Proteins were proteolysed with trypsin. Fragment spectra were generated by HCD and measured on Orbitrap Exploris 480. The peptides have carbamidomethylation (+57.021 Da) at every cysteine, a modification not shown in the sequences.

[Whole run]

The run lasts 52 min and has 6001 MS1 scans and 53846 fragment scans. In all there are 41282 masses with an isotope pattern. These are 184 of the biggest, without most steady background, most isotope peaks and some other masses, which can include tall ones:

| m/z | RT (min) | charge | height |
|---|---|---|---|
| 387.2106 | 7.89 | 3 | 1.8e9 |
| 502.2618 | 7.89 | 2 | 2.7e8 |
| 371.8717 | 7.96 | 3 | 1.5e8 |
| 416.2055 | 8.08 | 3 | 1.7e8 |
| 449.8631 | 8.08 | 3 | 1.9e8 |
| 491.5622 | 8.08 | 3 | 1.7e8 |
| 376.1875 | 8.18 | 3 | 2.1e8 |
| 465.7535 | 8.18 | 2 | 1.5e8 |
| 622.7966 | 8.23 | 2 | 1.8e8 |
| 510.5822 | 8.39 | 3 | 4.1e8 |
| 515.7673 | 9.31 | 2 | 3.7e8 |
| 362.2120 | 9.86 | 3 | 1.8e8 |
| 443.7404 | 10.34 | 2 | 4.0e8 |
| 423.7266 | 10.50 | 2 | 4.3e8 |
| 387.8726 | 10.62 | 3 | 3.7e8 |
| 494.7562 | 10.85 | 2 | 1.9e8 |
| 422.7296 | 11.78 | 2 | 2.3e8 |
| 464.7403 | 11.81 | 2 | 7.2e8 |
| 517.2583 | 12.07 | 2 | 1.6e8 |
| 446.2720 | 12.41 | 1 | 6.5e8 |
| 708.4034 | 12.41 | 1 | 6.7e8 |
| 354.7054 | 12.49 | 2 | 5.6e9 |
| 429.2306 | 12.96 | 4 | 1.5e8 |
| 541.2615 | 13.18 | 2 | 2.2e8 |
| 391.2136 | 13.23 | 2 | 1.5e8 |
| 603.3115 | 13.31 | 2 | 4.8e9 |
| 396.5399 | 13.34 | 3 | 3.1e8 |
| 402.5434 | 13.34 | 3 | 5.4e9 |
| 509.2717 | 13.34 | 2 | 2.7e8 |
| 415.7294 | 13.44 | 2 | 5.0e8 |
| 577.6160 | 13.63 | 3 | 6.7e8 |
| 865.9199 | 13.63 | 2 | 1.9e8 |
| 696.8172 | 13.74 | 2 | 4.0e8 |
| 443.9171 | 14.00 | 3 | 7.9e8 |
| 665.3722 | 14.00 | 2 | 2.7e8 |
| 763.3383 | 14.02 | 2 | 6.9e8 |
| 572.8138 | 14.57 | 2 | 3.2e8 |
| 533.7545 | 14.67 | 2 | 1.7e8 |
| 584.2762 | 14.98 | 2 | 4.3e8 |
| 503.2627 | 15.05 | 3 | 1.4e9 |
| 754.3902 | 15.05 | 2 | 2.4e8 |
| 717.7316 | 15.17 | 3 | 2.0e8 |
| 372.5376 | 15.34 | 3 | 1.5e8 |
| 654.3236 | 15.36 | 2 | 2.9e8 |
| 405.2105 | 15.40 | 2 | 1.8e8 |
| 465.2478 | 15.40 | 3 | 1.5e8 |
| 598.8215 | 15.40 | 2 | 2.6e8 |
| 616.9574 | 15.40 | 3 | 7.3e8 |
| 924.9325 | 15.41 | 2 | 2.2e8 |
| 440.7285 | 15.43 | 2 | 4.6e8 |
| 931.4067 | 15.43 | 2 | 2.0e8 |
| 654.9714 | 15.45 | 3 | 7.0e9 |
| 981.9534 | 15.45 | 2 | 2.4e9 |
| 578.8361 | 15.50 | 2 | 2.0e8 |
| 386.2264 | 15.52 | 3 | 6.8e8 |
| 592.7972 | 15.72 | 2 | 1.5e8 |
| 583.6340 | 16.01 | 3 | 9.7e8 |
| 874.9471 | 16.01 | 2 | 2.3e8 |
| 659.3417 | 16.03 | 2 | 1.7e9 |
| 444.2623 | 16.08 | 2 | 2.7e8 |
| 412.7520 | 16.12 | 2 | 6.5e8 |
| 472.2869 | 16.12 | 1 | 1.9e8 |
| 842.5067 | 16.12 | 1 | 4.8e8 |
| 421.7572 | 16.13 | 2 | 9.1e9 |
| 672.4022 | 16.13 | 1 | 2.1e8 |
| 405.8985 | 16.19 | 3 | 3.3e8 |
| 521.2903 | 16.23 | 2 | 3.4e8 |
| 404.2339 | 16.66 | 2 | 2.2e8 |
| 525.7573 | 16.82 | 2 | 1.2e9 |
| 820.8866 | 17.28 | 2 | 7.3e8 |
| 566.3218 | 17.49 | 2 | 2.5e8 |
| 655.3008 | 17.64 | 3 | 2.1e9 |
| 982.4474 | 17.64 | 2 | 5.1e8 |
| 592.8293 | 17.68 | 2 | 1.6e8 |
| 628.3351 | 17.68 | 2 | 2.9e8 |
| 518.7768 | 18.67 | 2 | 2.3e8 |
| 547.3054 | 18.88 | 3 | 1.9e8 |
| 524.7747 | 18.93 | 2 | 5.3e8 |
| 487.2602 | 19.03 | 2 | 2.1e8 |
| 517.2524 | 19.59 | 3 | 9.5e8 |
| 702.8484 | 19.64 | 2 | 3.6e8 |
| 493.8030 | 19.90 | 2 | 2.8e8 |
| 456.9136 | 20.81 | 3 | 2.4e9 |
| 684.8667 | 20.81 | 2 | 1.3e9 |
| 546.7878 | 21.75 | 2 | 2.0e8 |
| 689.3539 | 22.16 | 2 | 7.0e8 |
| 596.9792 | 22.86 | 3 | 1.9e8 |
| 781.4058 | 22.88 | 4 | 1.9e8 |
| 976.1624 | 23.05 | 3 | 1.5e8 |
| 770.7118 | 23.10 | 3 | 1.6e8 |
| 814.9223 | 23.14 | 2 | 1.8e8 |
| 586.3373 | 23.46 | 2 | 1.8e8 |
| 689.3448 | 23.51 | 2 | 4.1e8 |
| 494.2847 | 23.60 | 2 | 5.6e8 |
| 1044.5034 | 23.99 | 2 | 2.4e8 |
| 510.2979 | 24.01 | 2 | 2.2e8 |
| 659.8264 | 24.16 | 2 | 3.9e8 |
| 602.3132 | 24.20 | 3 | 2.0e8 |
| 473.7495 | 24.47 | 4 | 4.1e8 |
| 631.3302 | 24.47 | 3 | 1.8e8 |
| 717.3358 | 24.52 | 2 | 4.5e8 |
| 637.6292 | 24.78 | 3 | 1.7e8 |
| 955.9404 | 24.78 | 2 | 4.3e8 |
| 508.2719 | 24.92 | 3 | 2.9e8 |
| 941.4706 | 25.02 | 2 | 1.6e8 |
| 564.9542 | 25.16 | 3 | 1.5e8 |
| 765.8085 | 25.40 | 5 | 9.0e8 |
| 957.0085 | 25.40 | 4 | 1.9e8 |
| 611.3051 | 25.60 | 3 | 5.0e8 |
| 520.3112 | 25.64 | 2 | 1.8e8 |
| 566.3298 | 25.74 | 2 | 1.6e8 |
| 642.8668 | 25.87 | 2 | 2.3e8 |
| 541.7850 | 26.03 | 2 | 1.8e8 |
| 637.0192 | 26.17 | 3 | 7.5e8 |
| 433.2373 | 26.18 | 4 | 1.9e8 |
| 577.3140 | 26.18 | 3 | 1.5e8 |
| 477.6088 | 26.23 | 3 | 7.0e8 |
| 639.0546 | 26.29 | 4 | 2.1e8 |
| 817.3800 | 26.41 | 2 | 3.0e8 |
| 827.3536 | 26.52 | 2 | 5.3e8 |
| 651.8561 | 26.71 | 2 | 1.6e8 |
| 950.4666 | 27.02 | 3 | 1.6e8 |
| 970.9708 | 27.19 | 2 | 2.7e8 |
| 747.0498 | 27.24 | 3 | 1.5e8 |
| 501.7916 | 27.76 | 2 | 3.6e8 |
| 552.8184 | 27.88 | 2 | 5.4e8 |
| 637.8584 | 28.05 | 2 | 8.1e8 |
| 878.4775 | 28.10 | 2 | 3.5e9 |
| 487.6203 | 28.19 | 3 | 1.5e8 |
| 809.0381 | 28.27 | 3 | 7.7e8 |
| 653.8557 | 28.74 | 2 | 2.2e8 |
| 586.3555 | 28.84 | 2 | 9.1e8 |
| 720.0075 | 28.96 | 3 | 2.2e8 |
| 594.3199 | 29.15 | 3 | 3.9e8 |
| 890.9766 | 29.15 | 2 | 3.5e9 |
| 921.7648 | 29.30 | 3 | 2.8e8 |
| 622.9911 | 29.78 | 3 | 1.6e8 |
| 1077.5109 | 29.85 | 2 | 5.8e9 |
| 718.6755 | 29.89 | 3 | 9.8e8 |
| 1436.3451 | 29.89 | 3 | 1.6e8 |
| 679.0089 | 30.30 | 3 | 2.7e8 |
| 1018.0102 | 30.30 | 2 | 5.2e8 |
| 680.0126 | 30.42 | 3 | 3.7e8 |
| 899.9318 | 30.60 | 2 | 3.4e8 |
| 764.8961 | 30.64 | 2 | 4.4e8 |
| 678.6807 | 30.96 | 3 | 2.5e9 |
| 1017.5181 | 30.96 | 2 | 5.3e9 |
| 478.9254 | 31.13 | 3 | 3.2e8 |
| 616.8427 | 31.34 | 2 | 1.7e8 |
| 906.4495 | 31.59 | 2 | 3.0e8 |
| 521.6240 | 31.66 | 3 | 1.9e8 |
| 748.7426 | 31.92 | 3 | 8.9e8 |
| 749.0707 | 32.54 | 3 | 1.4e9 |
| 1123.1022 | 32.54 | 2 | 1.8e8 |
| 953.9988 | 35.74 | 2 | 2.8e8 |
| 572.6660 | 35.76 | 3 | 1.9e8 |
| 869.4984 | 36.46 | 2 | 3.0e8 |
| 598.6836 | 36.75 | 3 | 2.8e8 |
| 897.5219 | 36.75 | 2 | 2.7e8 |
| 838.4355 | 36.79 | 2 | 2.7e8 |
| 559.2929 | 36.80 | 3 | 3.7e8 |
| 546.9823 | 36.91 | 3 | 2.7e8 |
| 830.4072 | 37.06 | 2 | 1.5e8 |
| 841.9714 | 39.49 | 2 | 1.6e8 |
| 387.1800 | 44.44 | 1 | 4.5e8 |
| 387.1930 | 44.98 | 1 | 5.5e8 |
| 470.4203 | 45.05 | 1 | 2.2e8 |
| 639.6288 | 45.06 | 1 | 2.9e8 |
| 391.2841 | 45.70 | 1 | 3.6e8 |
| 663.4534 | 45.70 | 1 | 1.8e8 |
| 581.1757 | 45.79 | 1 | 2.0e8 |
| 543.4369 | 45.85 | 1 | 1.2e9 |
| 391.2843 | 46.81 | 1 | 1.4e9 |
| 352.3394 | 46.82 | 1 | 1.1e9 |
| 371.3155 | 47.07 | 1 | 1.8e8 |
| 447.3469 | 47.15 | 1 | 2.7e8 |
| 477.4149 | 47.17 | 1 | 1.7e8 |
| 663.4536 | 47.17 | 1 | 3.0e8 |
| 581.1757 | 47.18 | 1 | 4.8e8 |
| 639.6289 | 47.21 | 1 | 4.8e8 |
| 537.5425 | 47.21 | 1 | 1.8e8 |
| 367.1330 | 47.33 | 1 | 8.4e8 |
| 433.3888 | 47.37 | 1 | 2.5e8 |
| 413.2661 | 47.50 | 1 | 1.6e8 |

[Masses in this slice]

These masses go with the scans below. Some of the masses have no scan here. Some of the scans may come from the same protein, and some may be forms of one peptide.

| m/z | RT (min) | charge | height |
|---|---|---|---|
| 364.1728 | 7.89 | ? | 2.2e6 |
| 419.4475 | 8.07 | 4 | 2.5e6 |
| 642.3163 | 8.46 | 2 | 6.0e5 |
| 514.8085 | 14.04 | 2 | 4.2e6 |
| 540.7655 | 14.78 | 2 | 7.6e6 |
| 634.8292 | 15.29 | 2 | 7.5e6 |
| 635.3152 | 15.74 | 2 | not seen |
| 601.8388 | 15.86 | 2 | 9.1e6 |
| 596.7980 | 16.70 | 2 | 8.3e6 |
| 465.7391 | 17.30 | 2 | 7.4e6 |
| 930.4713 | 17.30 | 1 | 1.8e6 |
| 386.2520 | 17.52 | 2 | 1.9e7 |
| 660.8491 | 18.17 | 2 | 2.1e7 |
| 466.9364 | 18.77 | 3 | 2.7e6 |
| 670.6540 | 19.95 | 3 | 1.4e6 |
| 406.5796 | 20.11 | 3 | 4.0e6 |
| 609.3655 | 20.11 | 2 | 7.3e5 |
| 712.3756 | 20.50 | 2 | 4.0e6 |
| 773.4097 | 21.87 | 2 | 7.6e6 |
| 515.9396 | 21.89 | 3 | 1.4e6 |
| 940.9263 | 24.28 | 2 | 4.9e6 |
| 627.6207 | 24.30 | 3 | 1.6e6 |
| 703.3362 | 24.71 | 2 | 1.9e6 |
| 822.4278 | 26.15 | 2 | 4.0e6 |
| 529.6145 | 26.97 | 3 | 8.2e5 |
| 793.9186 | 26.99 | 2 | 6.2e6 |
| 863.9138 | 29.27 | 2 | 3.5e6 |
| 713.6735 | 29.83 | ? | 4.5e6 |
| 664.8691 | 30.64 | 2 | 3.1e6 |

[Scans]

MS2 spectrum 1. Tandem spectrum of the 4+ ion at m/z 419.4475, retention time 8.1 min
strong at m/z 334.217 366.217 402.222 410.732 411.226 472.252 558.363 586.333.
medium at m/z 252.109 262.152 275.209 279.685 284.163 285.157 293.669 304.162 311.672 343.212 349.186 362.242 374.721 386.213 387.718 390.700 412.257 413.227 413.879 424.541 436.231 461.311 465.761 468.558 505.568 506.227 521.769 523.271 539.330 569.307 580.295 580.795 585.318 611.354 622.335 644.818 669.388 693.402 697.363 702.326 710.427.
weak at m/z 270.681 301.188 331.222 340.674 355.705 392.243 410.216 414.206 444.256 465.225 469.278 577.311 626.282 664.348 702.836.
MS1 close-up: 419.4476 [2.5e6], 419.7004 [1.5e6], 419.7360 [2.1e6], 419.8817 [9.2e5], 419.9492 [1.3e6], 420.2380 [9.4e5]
Ion assignments:
  331.222 y2 +RR
  465.761 y8^2+
  523.271 y9^2+ +D
  349.186 y9^3+
  580.295 y10^2+ +N
  644.818 y11^2+ +E
  702.326 y12^2+ +D
  468.558 y12^3+
  580.795 y10^2+ iso1
Proposed peptides:
1. AAEDENDAKVEGDRR 90%

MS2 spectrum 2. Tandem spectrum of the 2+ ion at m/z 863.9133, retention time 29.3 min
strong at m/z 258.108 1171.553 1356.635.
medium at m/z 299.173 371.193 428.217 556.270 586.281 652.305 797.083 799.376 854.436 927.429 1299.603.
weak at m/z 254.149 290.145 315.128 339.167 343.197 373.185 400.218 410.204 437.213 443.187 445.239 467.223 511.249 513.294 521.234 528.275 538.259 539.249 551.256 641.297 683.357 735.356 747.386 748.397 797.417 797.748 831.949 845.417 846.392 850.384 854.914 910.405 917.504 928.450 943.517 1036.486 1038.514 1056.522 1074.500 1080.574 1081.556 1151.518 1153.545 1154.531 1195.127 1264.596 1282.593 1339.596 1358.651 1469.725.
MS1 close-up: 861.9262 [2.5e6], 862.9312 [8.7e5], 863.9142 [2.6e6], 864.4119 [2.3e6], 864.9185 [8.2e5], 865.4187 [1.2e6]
Ion assignments:
  290.145 y2 +RD
  437.213 y3 +F
  551.256 y4 +N
  652.305 y5 +T
  799.376 y6 +F
  927.429 y7 +Q
  1074.500 y8 +F
  1171.553 y9 +P
  586.281 y9^2+
  1299.603 y10 +Q
  1356.635 y11 +G
  1469.725 y12 +L
  735.356 y12^2+
  258.108 b3 +GAE
  371.193 b4 +L
  428.217 b5 +G
  556.270 b6 +Q
  928.450 b9 +PFQ
  910.405 y7-17
  1153.545 y9-18
  1154.531 y9-17
  1282.593 y10-17
  641.297 y10-18^2+
  1339.596 y11-17
  410.204 b5-18
  538.259 b6-18
  539.249 b6-17
  343.197 a4
  400.218 a5
  528.275 a6
  854.914 parent-18^2+
  299.173 LGQ internal
  373.185 QPF internal
Proposed peptides:
1. GAELGQPFQFTNFRD 99%

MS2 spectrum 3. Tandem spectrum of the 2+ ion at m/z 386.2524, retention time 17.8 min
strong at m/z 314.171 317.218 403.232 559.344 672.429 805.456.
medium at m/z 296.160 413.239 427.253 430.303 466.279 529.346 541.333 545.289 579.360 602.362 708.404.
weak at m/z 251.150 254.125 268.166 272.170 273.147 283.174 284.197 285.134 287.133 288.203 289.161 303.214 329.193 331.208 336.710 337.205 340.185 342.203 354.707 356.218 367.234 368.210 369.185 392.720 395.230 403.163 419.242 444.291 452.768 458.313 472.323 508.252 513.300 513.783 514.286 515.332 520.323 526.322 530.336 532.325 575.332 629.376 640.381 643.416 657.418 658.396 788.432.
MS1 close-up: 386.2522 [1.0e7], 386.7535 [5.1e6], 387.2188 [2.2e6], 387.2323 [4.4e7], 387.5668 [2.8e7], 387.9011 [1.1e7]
Ion assignments:
  317.218 y3 +AVK
  430.303 y4 +I
  559.344 y5 +E
  672.429 y6 +I
  342.203 b3 +VIE
  526.322 b5 +IA
  541.333 y5-18
  284.197 IAV internal
  296.160 EIA-18 internal
  314.171 EIA internal
  356.218 IEI internal
  413.239 EIAV internal
  427.253 IEIA internal
Proposed peptides:
1. VIEIAVK 80%
Apparently also in the isolation window: IAAVPEIYKR [z=3] - y2 303.214, y3 466.279, y4 579.360, y5 708.404, y6 805.456

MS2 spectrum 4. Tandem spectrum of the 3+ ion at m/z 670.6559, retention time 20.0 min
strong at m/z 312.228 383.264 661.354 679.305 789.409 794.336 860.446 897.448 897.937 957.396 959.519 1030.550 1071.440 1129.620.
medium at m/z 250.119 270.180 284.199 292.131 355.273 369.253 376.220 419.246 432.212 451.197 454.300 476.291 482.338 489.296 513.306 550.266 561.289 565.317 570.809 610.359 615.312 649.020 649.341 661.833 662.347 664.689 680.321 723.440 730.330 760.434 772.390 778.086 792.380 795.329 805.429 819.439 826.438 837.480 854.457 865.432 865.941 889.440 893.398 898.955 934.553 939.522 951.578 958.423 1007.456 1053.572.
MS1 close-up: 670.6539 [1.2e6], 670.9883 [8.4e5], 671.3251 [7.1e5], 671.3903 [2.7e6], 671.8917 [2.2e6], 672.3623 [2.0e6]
Ion assignments:
  957.396 y7
  1071.440 y8 +N
  792.380 y13^2+
  897.448 y15^2+ +PI
  826.438 b8
  939.522 b9 +L
  1053.572 b10 +N
  772.390 b14^2+
  649.341 b12-18^2+
Proposed peptides:
1. SEPIKGDVLNFDEVM(+31.99)ER 35%

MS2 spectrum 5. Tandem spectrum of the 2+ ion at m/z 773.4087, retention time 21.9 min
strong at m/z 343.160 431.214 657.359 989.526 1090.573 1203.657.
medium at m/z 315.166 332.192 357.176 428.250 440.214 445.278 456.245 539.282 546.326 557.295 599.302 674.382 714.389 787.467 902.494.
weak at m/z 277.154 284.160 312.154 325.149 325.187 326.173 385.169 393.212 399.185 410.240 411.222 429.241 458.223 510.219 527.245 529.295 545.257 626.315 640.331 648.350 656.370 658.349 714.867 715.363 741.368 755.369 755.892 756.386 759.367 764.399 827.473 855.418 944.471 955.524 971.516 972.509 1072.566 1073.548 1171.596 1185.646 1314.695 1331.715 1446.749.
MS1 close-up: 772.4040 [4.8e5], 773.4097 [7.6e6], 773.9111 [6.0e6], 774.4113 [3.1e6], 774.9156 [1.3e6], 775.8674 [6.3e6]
Ion assignments:
  332.192 y3 +NAK
  445.278 y4 +L
  546.326 y5 +T
  674.382 y6 +Q
  787.467 y7 +I
  902.494 y8 +D
  989.526 y9 +S
  1090.573 y10 +T
  1203.657 y11 +L
  1331.715 y12 +Q
  1446.749 y13 +D
  343.160 b3 +VDQ
  456.245 b4 +L
  557.295 b5 +T
  428.250 y4-17
  529.295 y5-17
  656.370 y6-18
  657.359 y6-17
  971.516 y9-18
  1072.566 y10-18
  1073.548 y10-17
  1185.646 y11-18
  1314.695 y12-17
  714.867 y13-18^2+
  715.363 y13-17^2+
  325.149 b3-18
  539.282 b5-18
  626.315 b6-18
  315.166 a3
  764.399 parent-18^2+
  357.176 DQL internal
  458.223 DQLT internal
Proposed peptides:
1. VDQLTSDIQTLNAK 99%

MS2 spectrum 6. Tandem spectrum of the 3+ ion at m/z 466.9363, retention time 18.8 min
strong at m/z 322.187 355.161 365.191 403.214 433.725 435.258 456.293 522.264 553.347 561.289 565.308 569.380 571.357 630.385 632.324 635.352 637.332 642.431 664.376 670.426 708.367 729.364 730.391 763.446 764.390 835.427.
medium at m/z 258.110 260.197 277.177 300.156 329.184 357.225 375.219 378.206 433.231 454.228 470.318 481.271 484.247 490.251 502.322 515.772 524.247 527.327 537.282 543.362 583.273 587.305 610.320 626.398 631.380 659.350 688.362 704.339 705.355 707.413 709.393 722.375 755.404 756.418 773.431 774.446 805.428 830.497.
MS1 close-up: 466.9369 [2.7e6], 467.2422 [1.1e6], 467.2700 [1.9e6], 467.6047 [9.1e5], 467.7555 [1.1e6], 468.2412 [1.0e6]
Ion assignments:
  490.251 y4
  561.289 y5 +A
  632.324 y6 +A
  365.191 y7^2+ +P
  357.225 b3 +RVT
  571.357 b5 +IT
  670.426 b6 +V
  553.347 b5-18
  277.177 b5-18^2+
  543.362 a5
  642.431 a6
  258.110 AAD internal
  355.161 PAAD internal
  454.228 PAADV internal
  583.273 PAADVE internal
Proposed peptides:
1. RVTITVPAADVEK 99%

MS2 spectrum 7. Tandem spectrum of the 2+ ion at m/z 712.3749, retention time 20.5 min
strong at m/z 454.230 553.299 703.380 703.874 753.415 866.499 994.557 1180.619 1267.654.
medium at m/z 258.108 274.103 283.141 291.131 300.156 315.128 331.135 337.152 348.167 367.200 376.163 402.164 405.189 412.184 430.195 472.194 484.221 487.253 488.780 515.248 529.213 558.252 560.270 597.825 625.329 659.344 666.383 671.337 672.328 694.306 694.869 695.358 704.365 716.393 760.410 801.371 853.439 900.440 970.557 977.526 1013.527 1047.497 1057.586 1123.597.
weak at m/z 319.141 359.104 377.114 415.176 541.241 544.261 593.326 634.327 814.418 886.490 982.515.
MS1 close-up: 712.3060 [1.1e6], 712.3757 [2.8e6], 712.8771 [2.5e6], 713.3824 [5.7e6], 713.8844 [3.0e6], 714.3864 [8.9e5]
Ion assignments:
  367.200 y3 +YGK
  454.230 y4 +S
  553.299 y5 +V
  666.383 y6 +I
  753.415 y7 +S
  866.499 y8 +I
  994.557 y9 +Q
  1123.597 y10 +E
  1180.619 y11 +G
  1267.654 y12 +S
  634.327 y12^2+
  430.195 b5
  558.252 b6 +Q
  671.337 b7 +I
  977.526 y9-17
  488.780 y9-18^2+
  625.329 y12-18^2+
  283.141 b4-18
  412.184 b5-18
  853.439 b9-18
  258.108 EQ internal
  274.103 SGE internal
  315.128 GEQ internal
  402.164 SGEQ internal
Proposed peptides:
1. GVSGEQISIVSYGK 99%

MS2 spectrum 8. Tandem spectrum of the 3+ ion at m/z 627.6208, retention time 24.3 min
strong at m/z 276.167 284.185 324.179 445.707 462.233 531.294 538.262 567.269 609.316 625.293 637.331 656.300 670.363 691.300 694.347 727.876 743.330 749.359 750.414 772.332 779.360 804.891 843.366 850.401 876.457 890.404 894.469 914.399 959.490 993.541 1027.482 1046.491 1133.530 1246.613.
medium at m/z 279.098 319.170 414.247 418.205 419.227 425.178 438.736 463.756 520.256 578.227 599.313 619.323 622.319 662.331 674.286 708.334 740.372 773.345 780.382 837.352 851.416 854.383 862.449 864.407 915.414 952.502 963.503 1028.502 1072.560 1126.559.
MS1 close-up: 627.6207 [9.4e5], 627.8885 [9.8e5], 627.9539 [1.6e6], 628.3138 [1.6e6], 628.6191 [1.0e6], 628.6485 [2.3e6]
Ion assignments:
  276.167 y2 +TR
  462.233 y4 +GE
  625.293 y5 +Y
  772.332 y6 +M(+15.99)
  843.366 y7 +A
  914.399 y8 +A
  1027.482 y9 +L
  279.098 b2 +YD
  578.227 b5 +ANN
  691.300 b6 +I
  854.383 b7 +Y
  708.334 y6-64
  1126.559 y10-64
  850.401 y15-18^2+
  674.286 b6-17
  837.352 b7-17
  419.227 YLAA internal
Proposed peptides:
1. YDANNIYLAAM(+15.99)YGETR 99%
Apparently also in the isolation window: HGETIVLSGVFSHDEQK [z=3] - b4 425.178, b5 538.262, b6 637.331, y5 656.300, y6 743.330, b7 750.414, y7 890.404, b9 894.469, b10 993.541, y9 1046.491, y10 1133.530, y11 1246.613

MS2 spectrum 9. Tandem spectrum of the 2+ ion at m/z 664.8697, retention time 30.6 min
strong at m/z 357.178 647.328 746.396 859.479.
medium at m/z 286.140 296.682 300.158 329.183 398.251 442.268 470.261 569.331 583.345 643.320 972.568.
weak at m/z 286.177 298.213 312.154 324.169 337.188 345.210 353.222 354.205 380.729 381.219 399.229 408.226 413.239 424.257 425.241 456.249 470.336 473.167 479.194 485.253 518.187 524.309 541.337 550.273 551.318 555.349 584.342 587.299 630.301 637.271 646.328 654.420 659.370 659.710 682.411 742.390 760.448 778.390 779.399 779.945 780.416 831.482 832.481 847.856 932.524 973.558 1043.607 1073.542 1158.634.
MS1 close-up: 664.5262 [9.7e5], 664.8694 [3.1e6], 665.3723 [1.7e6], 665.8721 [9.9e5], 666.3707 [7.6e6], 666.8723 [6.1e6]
Ion assignments:
  550.273 y6
  647.328 y7 +P
  324.169 y7^2+
  746.396 y8 +V
  859.479 y9 +L
  972.568 y10 +I
  1043.607 y11 +A
  1158.634 y12 +D
  286.140 b3 +GLD
  357.178 b4 +A
  470.261 b5 +I
  583.345 b6 +L
  682.411 b7 +V
  630.301 y7-17
  329.183 a4
  442.268 a5
  555.349 a6
  654.420 a7
  298.213 AIL internal
  300.158 LDA internal
  413.239 LDAI internal
Proposed peptides:
1. GLDAILVPGGFGGR 99%

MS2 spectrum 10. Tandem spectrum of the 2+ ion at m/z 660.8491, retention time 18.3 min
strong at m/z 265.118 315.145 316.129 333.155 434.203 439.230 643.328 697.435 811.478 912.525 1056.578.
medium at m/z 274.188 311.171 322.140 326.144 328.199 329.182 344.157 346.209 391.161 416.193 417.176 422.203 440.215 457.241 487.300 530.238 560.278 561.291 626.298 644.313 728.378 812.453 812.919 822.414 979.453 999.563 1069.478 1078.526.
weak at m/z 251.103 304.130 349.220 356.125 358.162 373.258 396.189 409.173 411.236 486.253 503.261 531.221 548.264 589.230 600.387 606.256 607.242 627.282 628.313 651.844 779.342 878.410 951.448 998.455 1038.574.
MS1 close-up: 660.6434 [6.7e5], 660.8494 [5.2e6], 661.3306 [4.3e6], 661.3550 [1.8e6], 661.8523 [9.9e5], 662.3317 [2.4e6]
Ion assignments:
  274.188 y2 +VR
  373.258 y3 +V
  487.300 y4 +N
  600.387 y5 +I
  697.435 y6 +P
  349.220 y6^2+
  811.478 y7 +N
  912.525 y8 +T
  999.563 y9 +S
  1056.578 y10 +G
  265.118 b2 +TY
  322.140 b3 +G
  409.173 b4 +S
  1038.574 y10-18
  304.130 b3-18
  391.161 b4-18
  606.256 b6-18
  607.242 b6-17
  651.844 parent-18^2+
  439.230 NPIN internal
Proposed peptides:
1. TYGSTNPINVVR 99%

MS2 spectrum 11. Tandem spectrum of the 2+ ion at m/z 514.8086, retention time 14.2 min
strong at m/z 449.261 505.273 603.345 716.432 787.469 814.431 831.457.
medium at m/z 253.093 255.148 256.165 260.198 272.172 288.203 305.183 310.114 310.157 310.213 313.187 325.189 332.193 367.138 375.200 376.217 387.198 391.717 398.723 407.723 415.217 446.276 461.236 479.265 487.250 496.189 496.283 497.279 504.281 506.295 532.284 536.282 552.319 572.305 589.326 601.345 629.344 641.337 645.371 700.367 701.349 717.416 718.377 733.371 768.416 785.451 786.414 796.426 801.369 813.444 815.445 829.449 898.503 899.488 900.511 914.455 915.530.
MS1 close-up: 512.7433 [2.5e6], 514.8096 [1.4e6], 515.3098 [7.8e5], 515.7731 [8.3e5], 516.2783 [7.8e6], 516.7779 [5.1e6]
Ion assignments:
  305.183 y3 +SAK
  376.217 y4 +A
  504.281 y5 +Q
  603.345 y6 +V
  716.432 y7 +L
  787.469 y8 +A
  915.530 y9 +Q
  313.187 b3 +IQA
  487.250 y5-17
  898.503 y9-17
  449.261 y9-18^2+
  506.295 parent-17^2+
Proposed peptides:
1. IQALVQASAK 99%

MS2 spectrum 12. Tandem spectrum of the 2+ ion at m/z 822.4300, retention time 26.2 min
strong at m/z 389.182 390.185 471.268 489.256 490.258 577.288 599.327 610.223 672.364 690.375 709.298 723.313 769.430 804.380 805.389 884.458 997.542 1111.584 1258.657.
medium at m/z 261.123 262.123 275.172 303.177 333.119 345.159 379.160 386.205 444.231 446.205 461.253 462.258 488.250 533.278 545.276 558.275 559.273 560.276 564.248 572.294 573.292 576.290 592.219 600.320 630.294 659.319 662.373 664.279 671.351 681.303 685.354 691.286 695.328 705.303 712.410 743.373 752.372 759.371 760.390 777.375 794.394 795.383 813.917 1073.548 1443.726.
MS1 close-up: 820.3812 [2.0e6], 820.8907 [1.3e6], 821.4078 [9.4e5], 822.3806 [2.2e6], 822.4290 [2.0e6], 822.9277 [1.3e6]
Ion assignments: no ion series assigned
Proposed peptides: unknown

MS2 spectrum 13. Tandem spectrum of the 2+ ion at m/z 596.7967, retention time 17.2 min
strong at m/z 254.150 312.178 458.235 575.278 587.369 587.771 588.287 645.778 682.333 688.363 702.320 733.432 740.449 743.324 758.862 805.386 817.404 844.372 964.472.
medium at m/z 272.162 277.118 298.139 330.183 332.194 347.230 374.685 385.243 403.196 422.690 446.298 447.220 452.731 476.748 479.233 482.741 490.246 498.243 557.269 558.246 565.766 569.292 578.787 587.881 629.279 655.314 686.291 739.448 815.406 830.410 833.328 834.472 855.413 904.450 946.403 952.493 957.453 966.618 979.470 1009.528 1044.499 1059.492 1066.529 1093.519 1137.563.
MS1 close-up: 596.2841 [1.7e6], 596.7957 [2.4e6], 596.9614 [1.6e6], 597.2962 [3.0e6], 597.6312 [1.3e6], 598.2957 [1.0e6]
Ion assignments:
  332.194 y3 +GQK
  447.220 y4 +D
  575.278 y5 +Q
  688.363 y6 +I
  817.404 y7 +E
  964.472 y8 +F
  482.741 y8^2+
  1093.519 y9 +E
  557.269 y5-18
  558.246 y5-17
  844.372 b7-17
  588.287 parent-17^2+
Proposed peptides:
1. VEFEIQDGQK 99%
Apparently also in the isolation window: FSITGGMADHR [z=2] - y2 312.178, y4 498.243, y5 629.279, y7 743.324, y9 957.453

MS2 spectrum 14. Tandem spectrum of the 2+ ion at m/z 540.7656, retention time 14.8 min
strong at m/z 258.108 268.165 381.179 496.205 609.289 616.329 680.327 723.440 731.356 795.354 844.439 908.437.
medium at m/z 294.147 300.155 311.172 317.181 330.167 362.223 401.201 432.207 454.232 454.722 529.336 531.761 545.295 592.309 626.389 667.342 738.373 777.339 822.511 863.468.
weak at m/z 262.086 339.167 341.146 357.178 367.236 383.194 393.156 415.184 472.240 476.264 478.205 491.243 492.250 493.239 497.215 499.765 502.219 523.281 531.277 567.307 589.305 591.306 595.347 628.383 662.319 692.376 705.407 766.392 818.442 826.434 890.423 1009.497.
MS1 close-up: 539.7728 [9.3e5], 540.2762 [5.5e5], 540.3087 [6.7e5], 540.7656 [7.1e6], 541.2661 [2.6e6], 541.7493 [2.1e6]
Ion assignments:
  294.147 y2 +M(+15.99)K
  381.179 y3 +S
  496.205 y4 +D
  609.289 y5 +L
  680.327 y6 +A
  795.354 y7 +D
  908.437 y8 +L
  454.722 y8^2+
  401.201 b4
  472.240 b5 +A
  317.181 y3-64
  432.207 y4-64
  545.295 y5-64
  616.329 y6-64
  662.319 y6-18
  731.356 y7-64
  777.339 y7-18
  844.439 y8-64
  890.423 y8-18
  268.165 b3-18
  383.194 b4-18
  454.232 b5-18
  567.307 b6-18
  531.761 parent-18^2+
  300.155 LDA internal
  330.167 TLD internal
  415.184 DALD internal
Proposed peptides:
1. ATLDALDSM(+15.99)K 99%
Apparently also in the isolation window: EQVPPPLTAK [z=2] - b2 258.108, b3 357.178, y5 529.336, y6 626.389, y7 723.440, y8 822.511

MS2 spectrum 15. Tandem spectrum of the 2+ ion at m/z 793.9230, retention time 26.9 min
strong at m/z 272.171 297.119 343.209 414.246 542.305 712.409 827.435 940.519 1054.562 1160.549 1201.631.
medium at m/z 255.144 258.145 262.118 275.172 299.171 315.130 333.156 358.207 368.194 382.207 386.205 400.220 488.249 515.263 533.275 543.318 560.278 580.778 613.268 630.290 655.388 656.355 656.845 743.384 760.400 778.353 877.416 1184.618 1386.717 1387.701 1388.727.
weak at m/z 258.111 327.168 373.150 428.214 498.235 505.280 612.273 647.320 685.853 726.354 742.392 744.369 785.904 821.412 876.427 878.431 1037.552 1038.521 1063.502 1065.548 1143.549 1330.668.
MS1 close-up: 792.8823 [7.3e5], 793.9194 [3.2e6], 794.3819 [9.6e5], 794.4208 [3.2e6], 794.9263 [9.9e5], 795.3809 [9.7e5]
Ion assignments:
  272.171 y2 +PR
  343.209 y3 +A
  414.246 y4 +A
  542.305 y5 +Q
  655.388 y6 +I
  712.409 y7 +G
  827.435 y8 +D
  940.519 y9 +L
  1054.562 y10 +N
  1201.631 y11 +F
  1386.717 y13 +GQ
  258.145 b3 +SLG
  386.205 b4 +Q
  533.275 b5 +F
  647.320 b6 +N
  760.400 b7 +L
  255.144 y2-17
  1184.618 y11-17
  368.194 b4-18
  515.263 b5-18
  630.290 b6-17
  742.392 b7-18
  358.207 a4
  505.280 a5
  262.118 FN internal
  299.171 LGQ internal
  333.156 GQF internal
Proposed peptides:
1. SLGQFNLDGIQAAPR 90%

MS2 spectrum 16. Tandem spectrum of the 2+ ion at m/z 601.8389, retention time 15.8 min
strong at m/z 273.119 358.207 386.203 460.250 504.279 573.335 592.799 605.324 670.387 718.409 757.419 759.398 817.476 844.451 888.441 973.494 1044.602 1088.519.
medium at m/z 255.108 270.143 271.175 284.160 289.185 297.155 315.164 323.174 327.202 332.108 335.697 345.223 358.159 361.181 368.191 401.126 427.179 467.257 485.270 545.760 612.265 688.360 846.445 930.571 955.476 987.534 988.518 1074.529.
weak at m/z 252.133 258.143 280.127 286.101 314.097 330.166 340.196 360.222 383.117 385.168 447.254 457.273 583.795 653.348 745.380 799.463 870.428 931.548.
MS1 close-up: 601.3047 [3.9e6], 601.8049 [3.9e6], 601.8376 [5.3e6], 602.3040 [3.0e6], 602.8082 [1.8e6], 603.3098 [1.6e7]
Ion assignments:
  447.254 y5
  504.279 y6 +G
  605.324 y7 +T
  718.409 y8 +L
  817.476 y9 +V
  1044.602 y12 +GGI
  273.119 b4
  386.203 b5 +I
  485.270 b6 +V
  258.143 y3-17
  799.463 y9-18
  457.273 y10-17^2+
  255.108 b4-18
  368.191 b5-18
  467.257 b6-18
  358.207 a5
  327.202 GGIV internal
Proposed peptides:
1. SAGGIVLTGTAAGK 99%
Apparently also in the isolation window: IDESSPLVDAR [z=2] - b3 358.159, y3 361.181, y4 460.250, y5 573.335, y6 670.387, y7 757.419, y8 844.451, y9 973.494, y10 1088.519

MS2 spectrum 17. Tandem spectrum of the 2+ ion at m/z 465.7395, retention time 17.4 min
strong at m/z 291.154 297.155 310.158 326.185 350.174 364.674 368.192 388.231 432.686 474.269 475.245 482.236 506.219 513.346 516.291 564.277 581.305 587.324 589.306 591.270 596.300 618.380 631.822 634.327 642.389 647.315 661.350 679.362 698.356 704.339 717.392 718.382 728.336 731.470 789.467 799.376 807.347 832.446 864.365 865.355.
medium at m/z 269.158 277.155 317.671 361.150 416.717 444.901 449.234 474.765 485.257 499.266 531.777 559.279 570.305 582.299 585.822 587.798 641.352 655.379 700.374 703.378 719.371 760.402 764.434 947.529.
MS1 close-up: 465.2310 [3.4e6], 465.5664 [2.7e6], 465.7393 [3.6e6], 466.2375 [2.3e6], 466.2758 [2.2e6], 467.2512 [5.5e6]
Ion assignments:
  350.174 y3 +M(+15.99)AI
  634.327 y6 +ANV
  297.155 b4
  368.192 b5 +A
  482.236 b6 +N
  581.305 b7 +V
  728.336 b8 +M(+15.99)
  799.376 b9 +A
  564.277 b7-17
  269.158 a4
Proposed peptides:
1. GPAAANVM(+15.99)AI 99%

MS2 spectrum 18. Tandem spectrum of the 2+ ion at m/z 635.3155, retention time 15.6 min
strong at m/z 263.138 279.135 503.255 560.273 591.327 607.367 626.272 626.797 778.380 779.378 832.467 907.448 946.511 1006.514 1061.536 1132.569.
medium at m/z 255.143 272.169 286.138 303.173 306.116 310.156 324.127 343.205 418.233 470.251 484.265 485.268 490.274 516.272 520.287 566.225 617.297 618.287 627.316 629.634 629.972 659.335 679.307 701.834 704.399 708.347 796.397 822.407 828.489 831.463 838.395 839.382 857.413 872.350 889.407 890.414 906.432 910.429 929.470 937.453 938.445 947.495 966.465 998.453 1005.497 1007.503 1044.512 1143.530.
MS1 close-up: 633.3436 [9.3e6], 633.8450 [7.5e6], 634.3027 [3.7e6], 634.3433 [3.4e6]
Ion assignments:
  272.169 y2 +PR
  343.205 y3 +A
  490.274 y4 +F
  591.327 y5 +T
  704.399 y6 +L
  832.467 y7 +Q
  946.511 y8 +N
  1061.536 y9 +D
  1132.569 y10 +A
  324.127 b3 +HAD
  566.225 b5 +NQ
  679.307 b6 +L
  998.453 b9 +TFA
  255.143 y2-17
  929.470 y8-17
  1044.512 y9-17
  306.116 b3-18
  626.797 parent-17^2+
Proposed peptides:
1. HADNQLTFAPR 90%

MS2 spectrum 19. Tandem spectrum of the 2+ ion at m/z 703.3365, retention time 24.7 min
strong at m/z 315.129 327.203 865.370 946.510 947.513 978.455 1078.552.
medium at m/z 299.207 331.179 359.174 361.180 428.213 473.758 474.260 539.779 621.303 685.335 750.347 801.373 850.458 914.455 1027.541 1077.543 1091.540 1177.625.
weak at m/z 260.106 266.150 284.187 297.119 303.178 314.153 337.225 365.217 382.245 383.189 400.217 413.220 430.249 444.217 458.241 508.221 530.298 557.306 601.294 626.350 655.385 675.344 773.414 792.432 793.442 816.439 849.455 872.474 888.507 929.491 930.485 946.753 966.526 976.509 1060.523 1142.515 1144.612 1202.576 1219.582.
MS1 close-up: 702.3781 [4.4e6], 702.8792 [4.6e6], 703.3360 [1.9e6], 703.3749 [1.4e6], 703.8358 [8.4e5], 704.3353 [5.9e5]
Ion assignments:
  361.180 y3 +GER
  508.221 y4 +M(+15.99)
  621.303 y5 +L
  750.347 y6 +E
  865.370 y7 +D
  978.455 y8 +I
  1091.540 y9 +I
  1219.582 y10 +Q
  315.129 b3 +DAQ
  428.213 b4 +I
  444.217 y4-64
  557.306 y5-64
  801.373 y7-64
  914.455 y8-64
  1027.541 y9-64
  1202.576 y10-17
  601.294 y10-18^2+
  297.119 b3-18
  400.217 a4
Proposed peptides:
1. DAQIIDELM(+15.99)GER 99%
Apparently also in the isolation window: GAVVMPGYVNIGAR [z=2] - y3 303.178, b4 327.203, b5 458.241, y7 792.432, y8 849.455, y9 946.510, y10 1077.543

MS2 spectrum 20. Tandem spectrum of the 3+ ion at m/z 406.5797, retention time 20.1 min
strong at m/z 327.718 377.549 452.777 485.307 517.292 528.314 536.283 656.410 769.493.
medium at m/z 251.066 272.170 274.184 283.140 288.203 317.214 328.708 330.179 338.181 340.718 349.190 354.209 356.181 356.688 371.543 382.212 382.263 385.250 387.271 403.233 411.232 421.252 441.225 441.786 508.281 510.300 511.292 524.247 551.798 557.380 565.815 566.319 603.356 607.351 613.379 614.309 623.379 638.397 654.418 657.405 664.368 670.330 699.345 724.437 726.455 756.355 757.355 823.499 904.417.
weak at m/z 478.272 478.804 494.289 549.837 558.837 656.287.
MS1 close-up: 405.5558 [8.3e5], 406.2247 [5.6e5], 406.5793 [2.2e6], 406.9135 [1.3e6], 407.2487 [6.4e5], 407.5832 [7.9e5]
Ion assignments:
  317.214 y3 +AVK
  528.314 y5 +PN
  656.410 y6 +K
  328.708 y6^2+
  769.493 y7 +I
  385.250 y7^2+
  485.307 y9^2+ +SI
  558.837 y10^2+ +F
  511.292 y5-17
  549.837 y10-18^2+
  283.140 PNA internal
  411.232 KPNA internal
Proposed peptides:
1. TFSIIKPNAVK 99%

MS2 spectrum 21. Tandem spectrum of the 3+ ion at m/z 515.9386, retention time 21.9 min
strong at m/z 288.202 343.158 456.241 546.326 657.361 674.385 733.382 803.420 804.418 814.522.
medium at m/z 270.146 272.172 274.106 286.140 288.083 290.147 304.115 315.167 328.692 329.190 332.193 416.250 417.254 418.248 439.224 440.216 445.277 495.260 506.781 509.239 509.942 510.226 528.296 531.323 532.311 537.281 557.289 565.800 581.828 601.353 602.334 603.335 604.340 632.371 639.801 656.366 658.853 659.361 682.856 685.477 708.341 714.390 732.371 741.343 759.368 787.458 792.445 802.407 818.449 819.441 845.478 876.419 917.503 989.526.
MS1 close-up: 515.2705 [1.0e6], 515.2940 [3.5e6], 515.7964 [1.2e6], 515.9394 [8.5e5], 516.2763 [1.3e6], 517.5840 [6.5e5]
The same neutral mass as scan 5, at another charge and at about the same time. Recurring here: scan 5's b4, b5, y3, y4, y5, y6, y7 and y9.
Ion assignments:
  332.193 y3 +NAK
  445.277 y4 +L
  546.326 y5 +T
  674.385 y6 +Q
  787.458 y7 +I
  989.526 y9 +SD
  495.260 y9^2+
  602.334 y11^2+ +LT
  343.158 b3 +VDQ
  456.241 b4 +L
  557.289 b5 +T
  656.366 y6-18
  657.361 y6-17
  328.692 y6-18^2+
  537.281 y10-17^2+
  439.224 b4-17
  741.343 b7-18
  315.167 a3
  509.942 parent-18^3+
  304.115 TSD internal
Proposed peptides:
1. VDQLTSDIQTLNAK 90%

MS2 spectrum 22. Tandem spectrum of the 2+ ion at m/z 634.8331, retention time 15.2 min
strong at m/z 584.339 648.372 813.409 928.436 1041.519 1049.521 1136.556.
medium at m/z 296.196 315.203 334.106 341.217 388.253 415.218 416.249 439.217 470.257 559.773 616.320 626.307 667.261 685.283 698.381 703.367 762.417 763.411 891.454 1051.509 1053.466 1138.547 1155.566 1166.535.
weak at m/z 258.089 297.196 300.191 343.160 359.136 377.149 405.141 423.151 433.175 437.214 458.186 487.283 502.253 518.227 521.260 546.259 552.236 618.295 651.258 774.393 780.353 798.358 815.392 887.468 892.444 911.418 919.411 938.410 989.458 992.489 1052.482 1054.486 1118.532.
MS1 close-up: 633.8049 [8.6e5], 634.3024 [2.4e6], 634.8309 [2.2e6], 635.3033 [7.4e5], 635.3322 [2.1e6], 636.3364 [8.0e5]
Ion assignments:
  315.203 y3 +APK
  416.249 y4 +T
  487.283 y5 +A
  584.339 y6 +P
  698.381 y7 +N
  813.409 y8 +D
  928.436 y9 +D
  1041.519 y10 +I
  521.260 y10^2+
  1155.566 y11 +N
  341.217 b3 +LNI
  470.257 y5-17
  439.217 b4-17
  626.307 parent-17^2+
  343.160 NID internal
  458.186 NIDD internal
Proposed peptides:
1. LNIDDNPATAPK 90%

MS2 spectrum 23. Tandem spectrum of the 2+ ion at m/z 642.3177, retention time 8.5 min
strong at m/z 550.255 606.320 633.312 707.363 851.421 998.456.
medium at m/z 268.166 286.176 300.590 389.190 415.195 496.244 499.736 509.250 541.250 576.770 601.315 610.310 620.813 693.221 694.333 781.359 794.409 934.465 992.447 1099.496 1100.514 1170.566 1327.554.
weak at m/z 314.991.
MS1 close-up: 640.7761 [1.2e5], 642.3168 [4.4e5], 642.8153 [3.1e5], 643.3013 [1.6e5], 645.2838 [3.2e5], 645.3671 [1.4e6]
Ion assignments:
  606.320 y6
  707.363 y7 +T
  851.421 y9 +GS
  998.456 y10 +M(+15.99)
  499.736 y10^2+
  1099.496 y11 +T
  550.255 y11^2+
  286.176 b3 +IAT
  389.190 y8-17^2+
  541.250 y11-18^2+
  576.770 y12-18^2+
  268.166 b3-18
  633.312 parent-18^2+
Proposed peptides:
1. IATM(+15.99)GSTGTSSVR 99%

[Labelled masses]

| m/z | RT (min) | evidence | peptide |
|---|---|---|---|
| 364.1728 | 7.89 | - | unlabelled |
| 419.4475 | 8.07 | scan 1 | AAEDENDAKVEGDRR |
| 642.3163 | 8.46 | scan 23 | IATM(+15.99)GSTGTSSVR |
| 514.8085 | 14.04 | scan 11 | IQALVQASAK |
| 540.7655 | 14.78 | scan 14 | ATLDALDSM(+15.99)K |
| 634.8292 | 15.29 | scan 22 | LNIDDNPATAPK |
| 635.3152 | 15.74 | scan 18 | HADNQLTFAPR |
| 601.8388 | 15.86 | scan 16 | SAGGIVLTGTAAGK |
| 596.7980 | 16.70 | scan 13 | VEFEIQDGQK |
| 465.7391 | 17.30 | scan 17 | GPAAANVM(+15.99)AI |
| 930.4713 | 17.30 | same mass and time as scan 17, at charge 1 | GPAAANVM(+15.99)AI |
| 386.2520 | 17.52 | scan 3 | VIEIAVK (uncertain) |
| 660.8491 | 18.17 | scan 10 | TYGSTNPINVVR |
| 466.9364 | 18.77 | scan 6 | RVTITVPAADVEK |
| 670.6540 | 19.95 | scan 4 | SEPIKGDVLNFDEVM(+31.99)ER (only a guess) |
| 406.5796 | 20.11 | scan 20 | TFSIIKPNAVK |
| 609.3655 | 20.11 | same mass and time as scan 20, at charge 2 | TFSIIKPNAVK |
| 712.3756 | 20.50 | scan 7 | GVSGEQISIVSYGK |
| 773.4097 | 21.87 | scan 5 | VDQLTSDIQTLNAK |
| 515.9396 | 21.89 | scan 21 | VDQLTSDIQTLNAK |
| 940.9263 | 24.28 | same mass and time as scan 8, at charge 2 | YDANNIYLAAM(+15.99)YGETR |
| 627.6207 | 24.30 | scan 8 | YDANNIYLAAM(+15.99)YGETR |
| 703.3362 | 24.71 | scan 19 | DAQIIDELM(+15.99)GER |
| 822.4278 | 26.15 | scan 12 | unlabelled |
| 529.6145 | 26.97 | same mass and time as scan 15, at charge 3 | SLGQFNLDGIQAAPR |
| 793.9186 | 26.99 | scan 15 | SLGQFNLDGIQAAPR |
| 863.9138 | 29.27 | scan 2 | GAELGQPFQFTNFRD |
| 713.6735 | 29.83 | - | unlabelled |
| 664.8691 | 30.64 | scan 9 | GLDAILVPGGFGGR |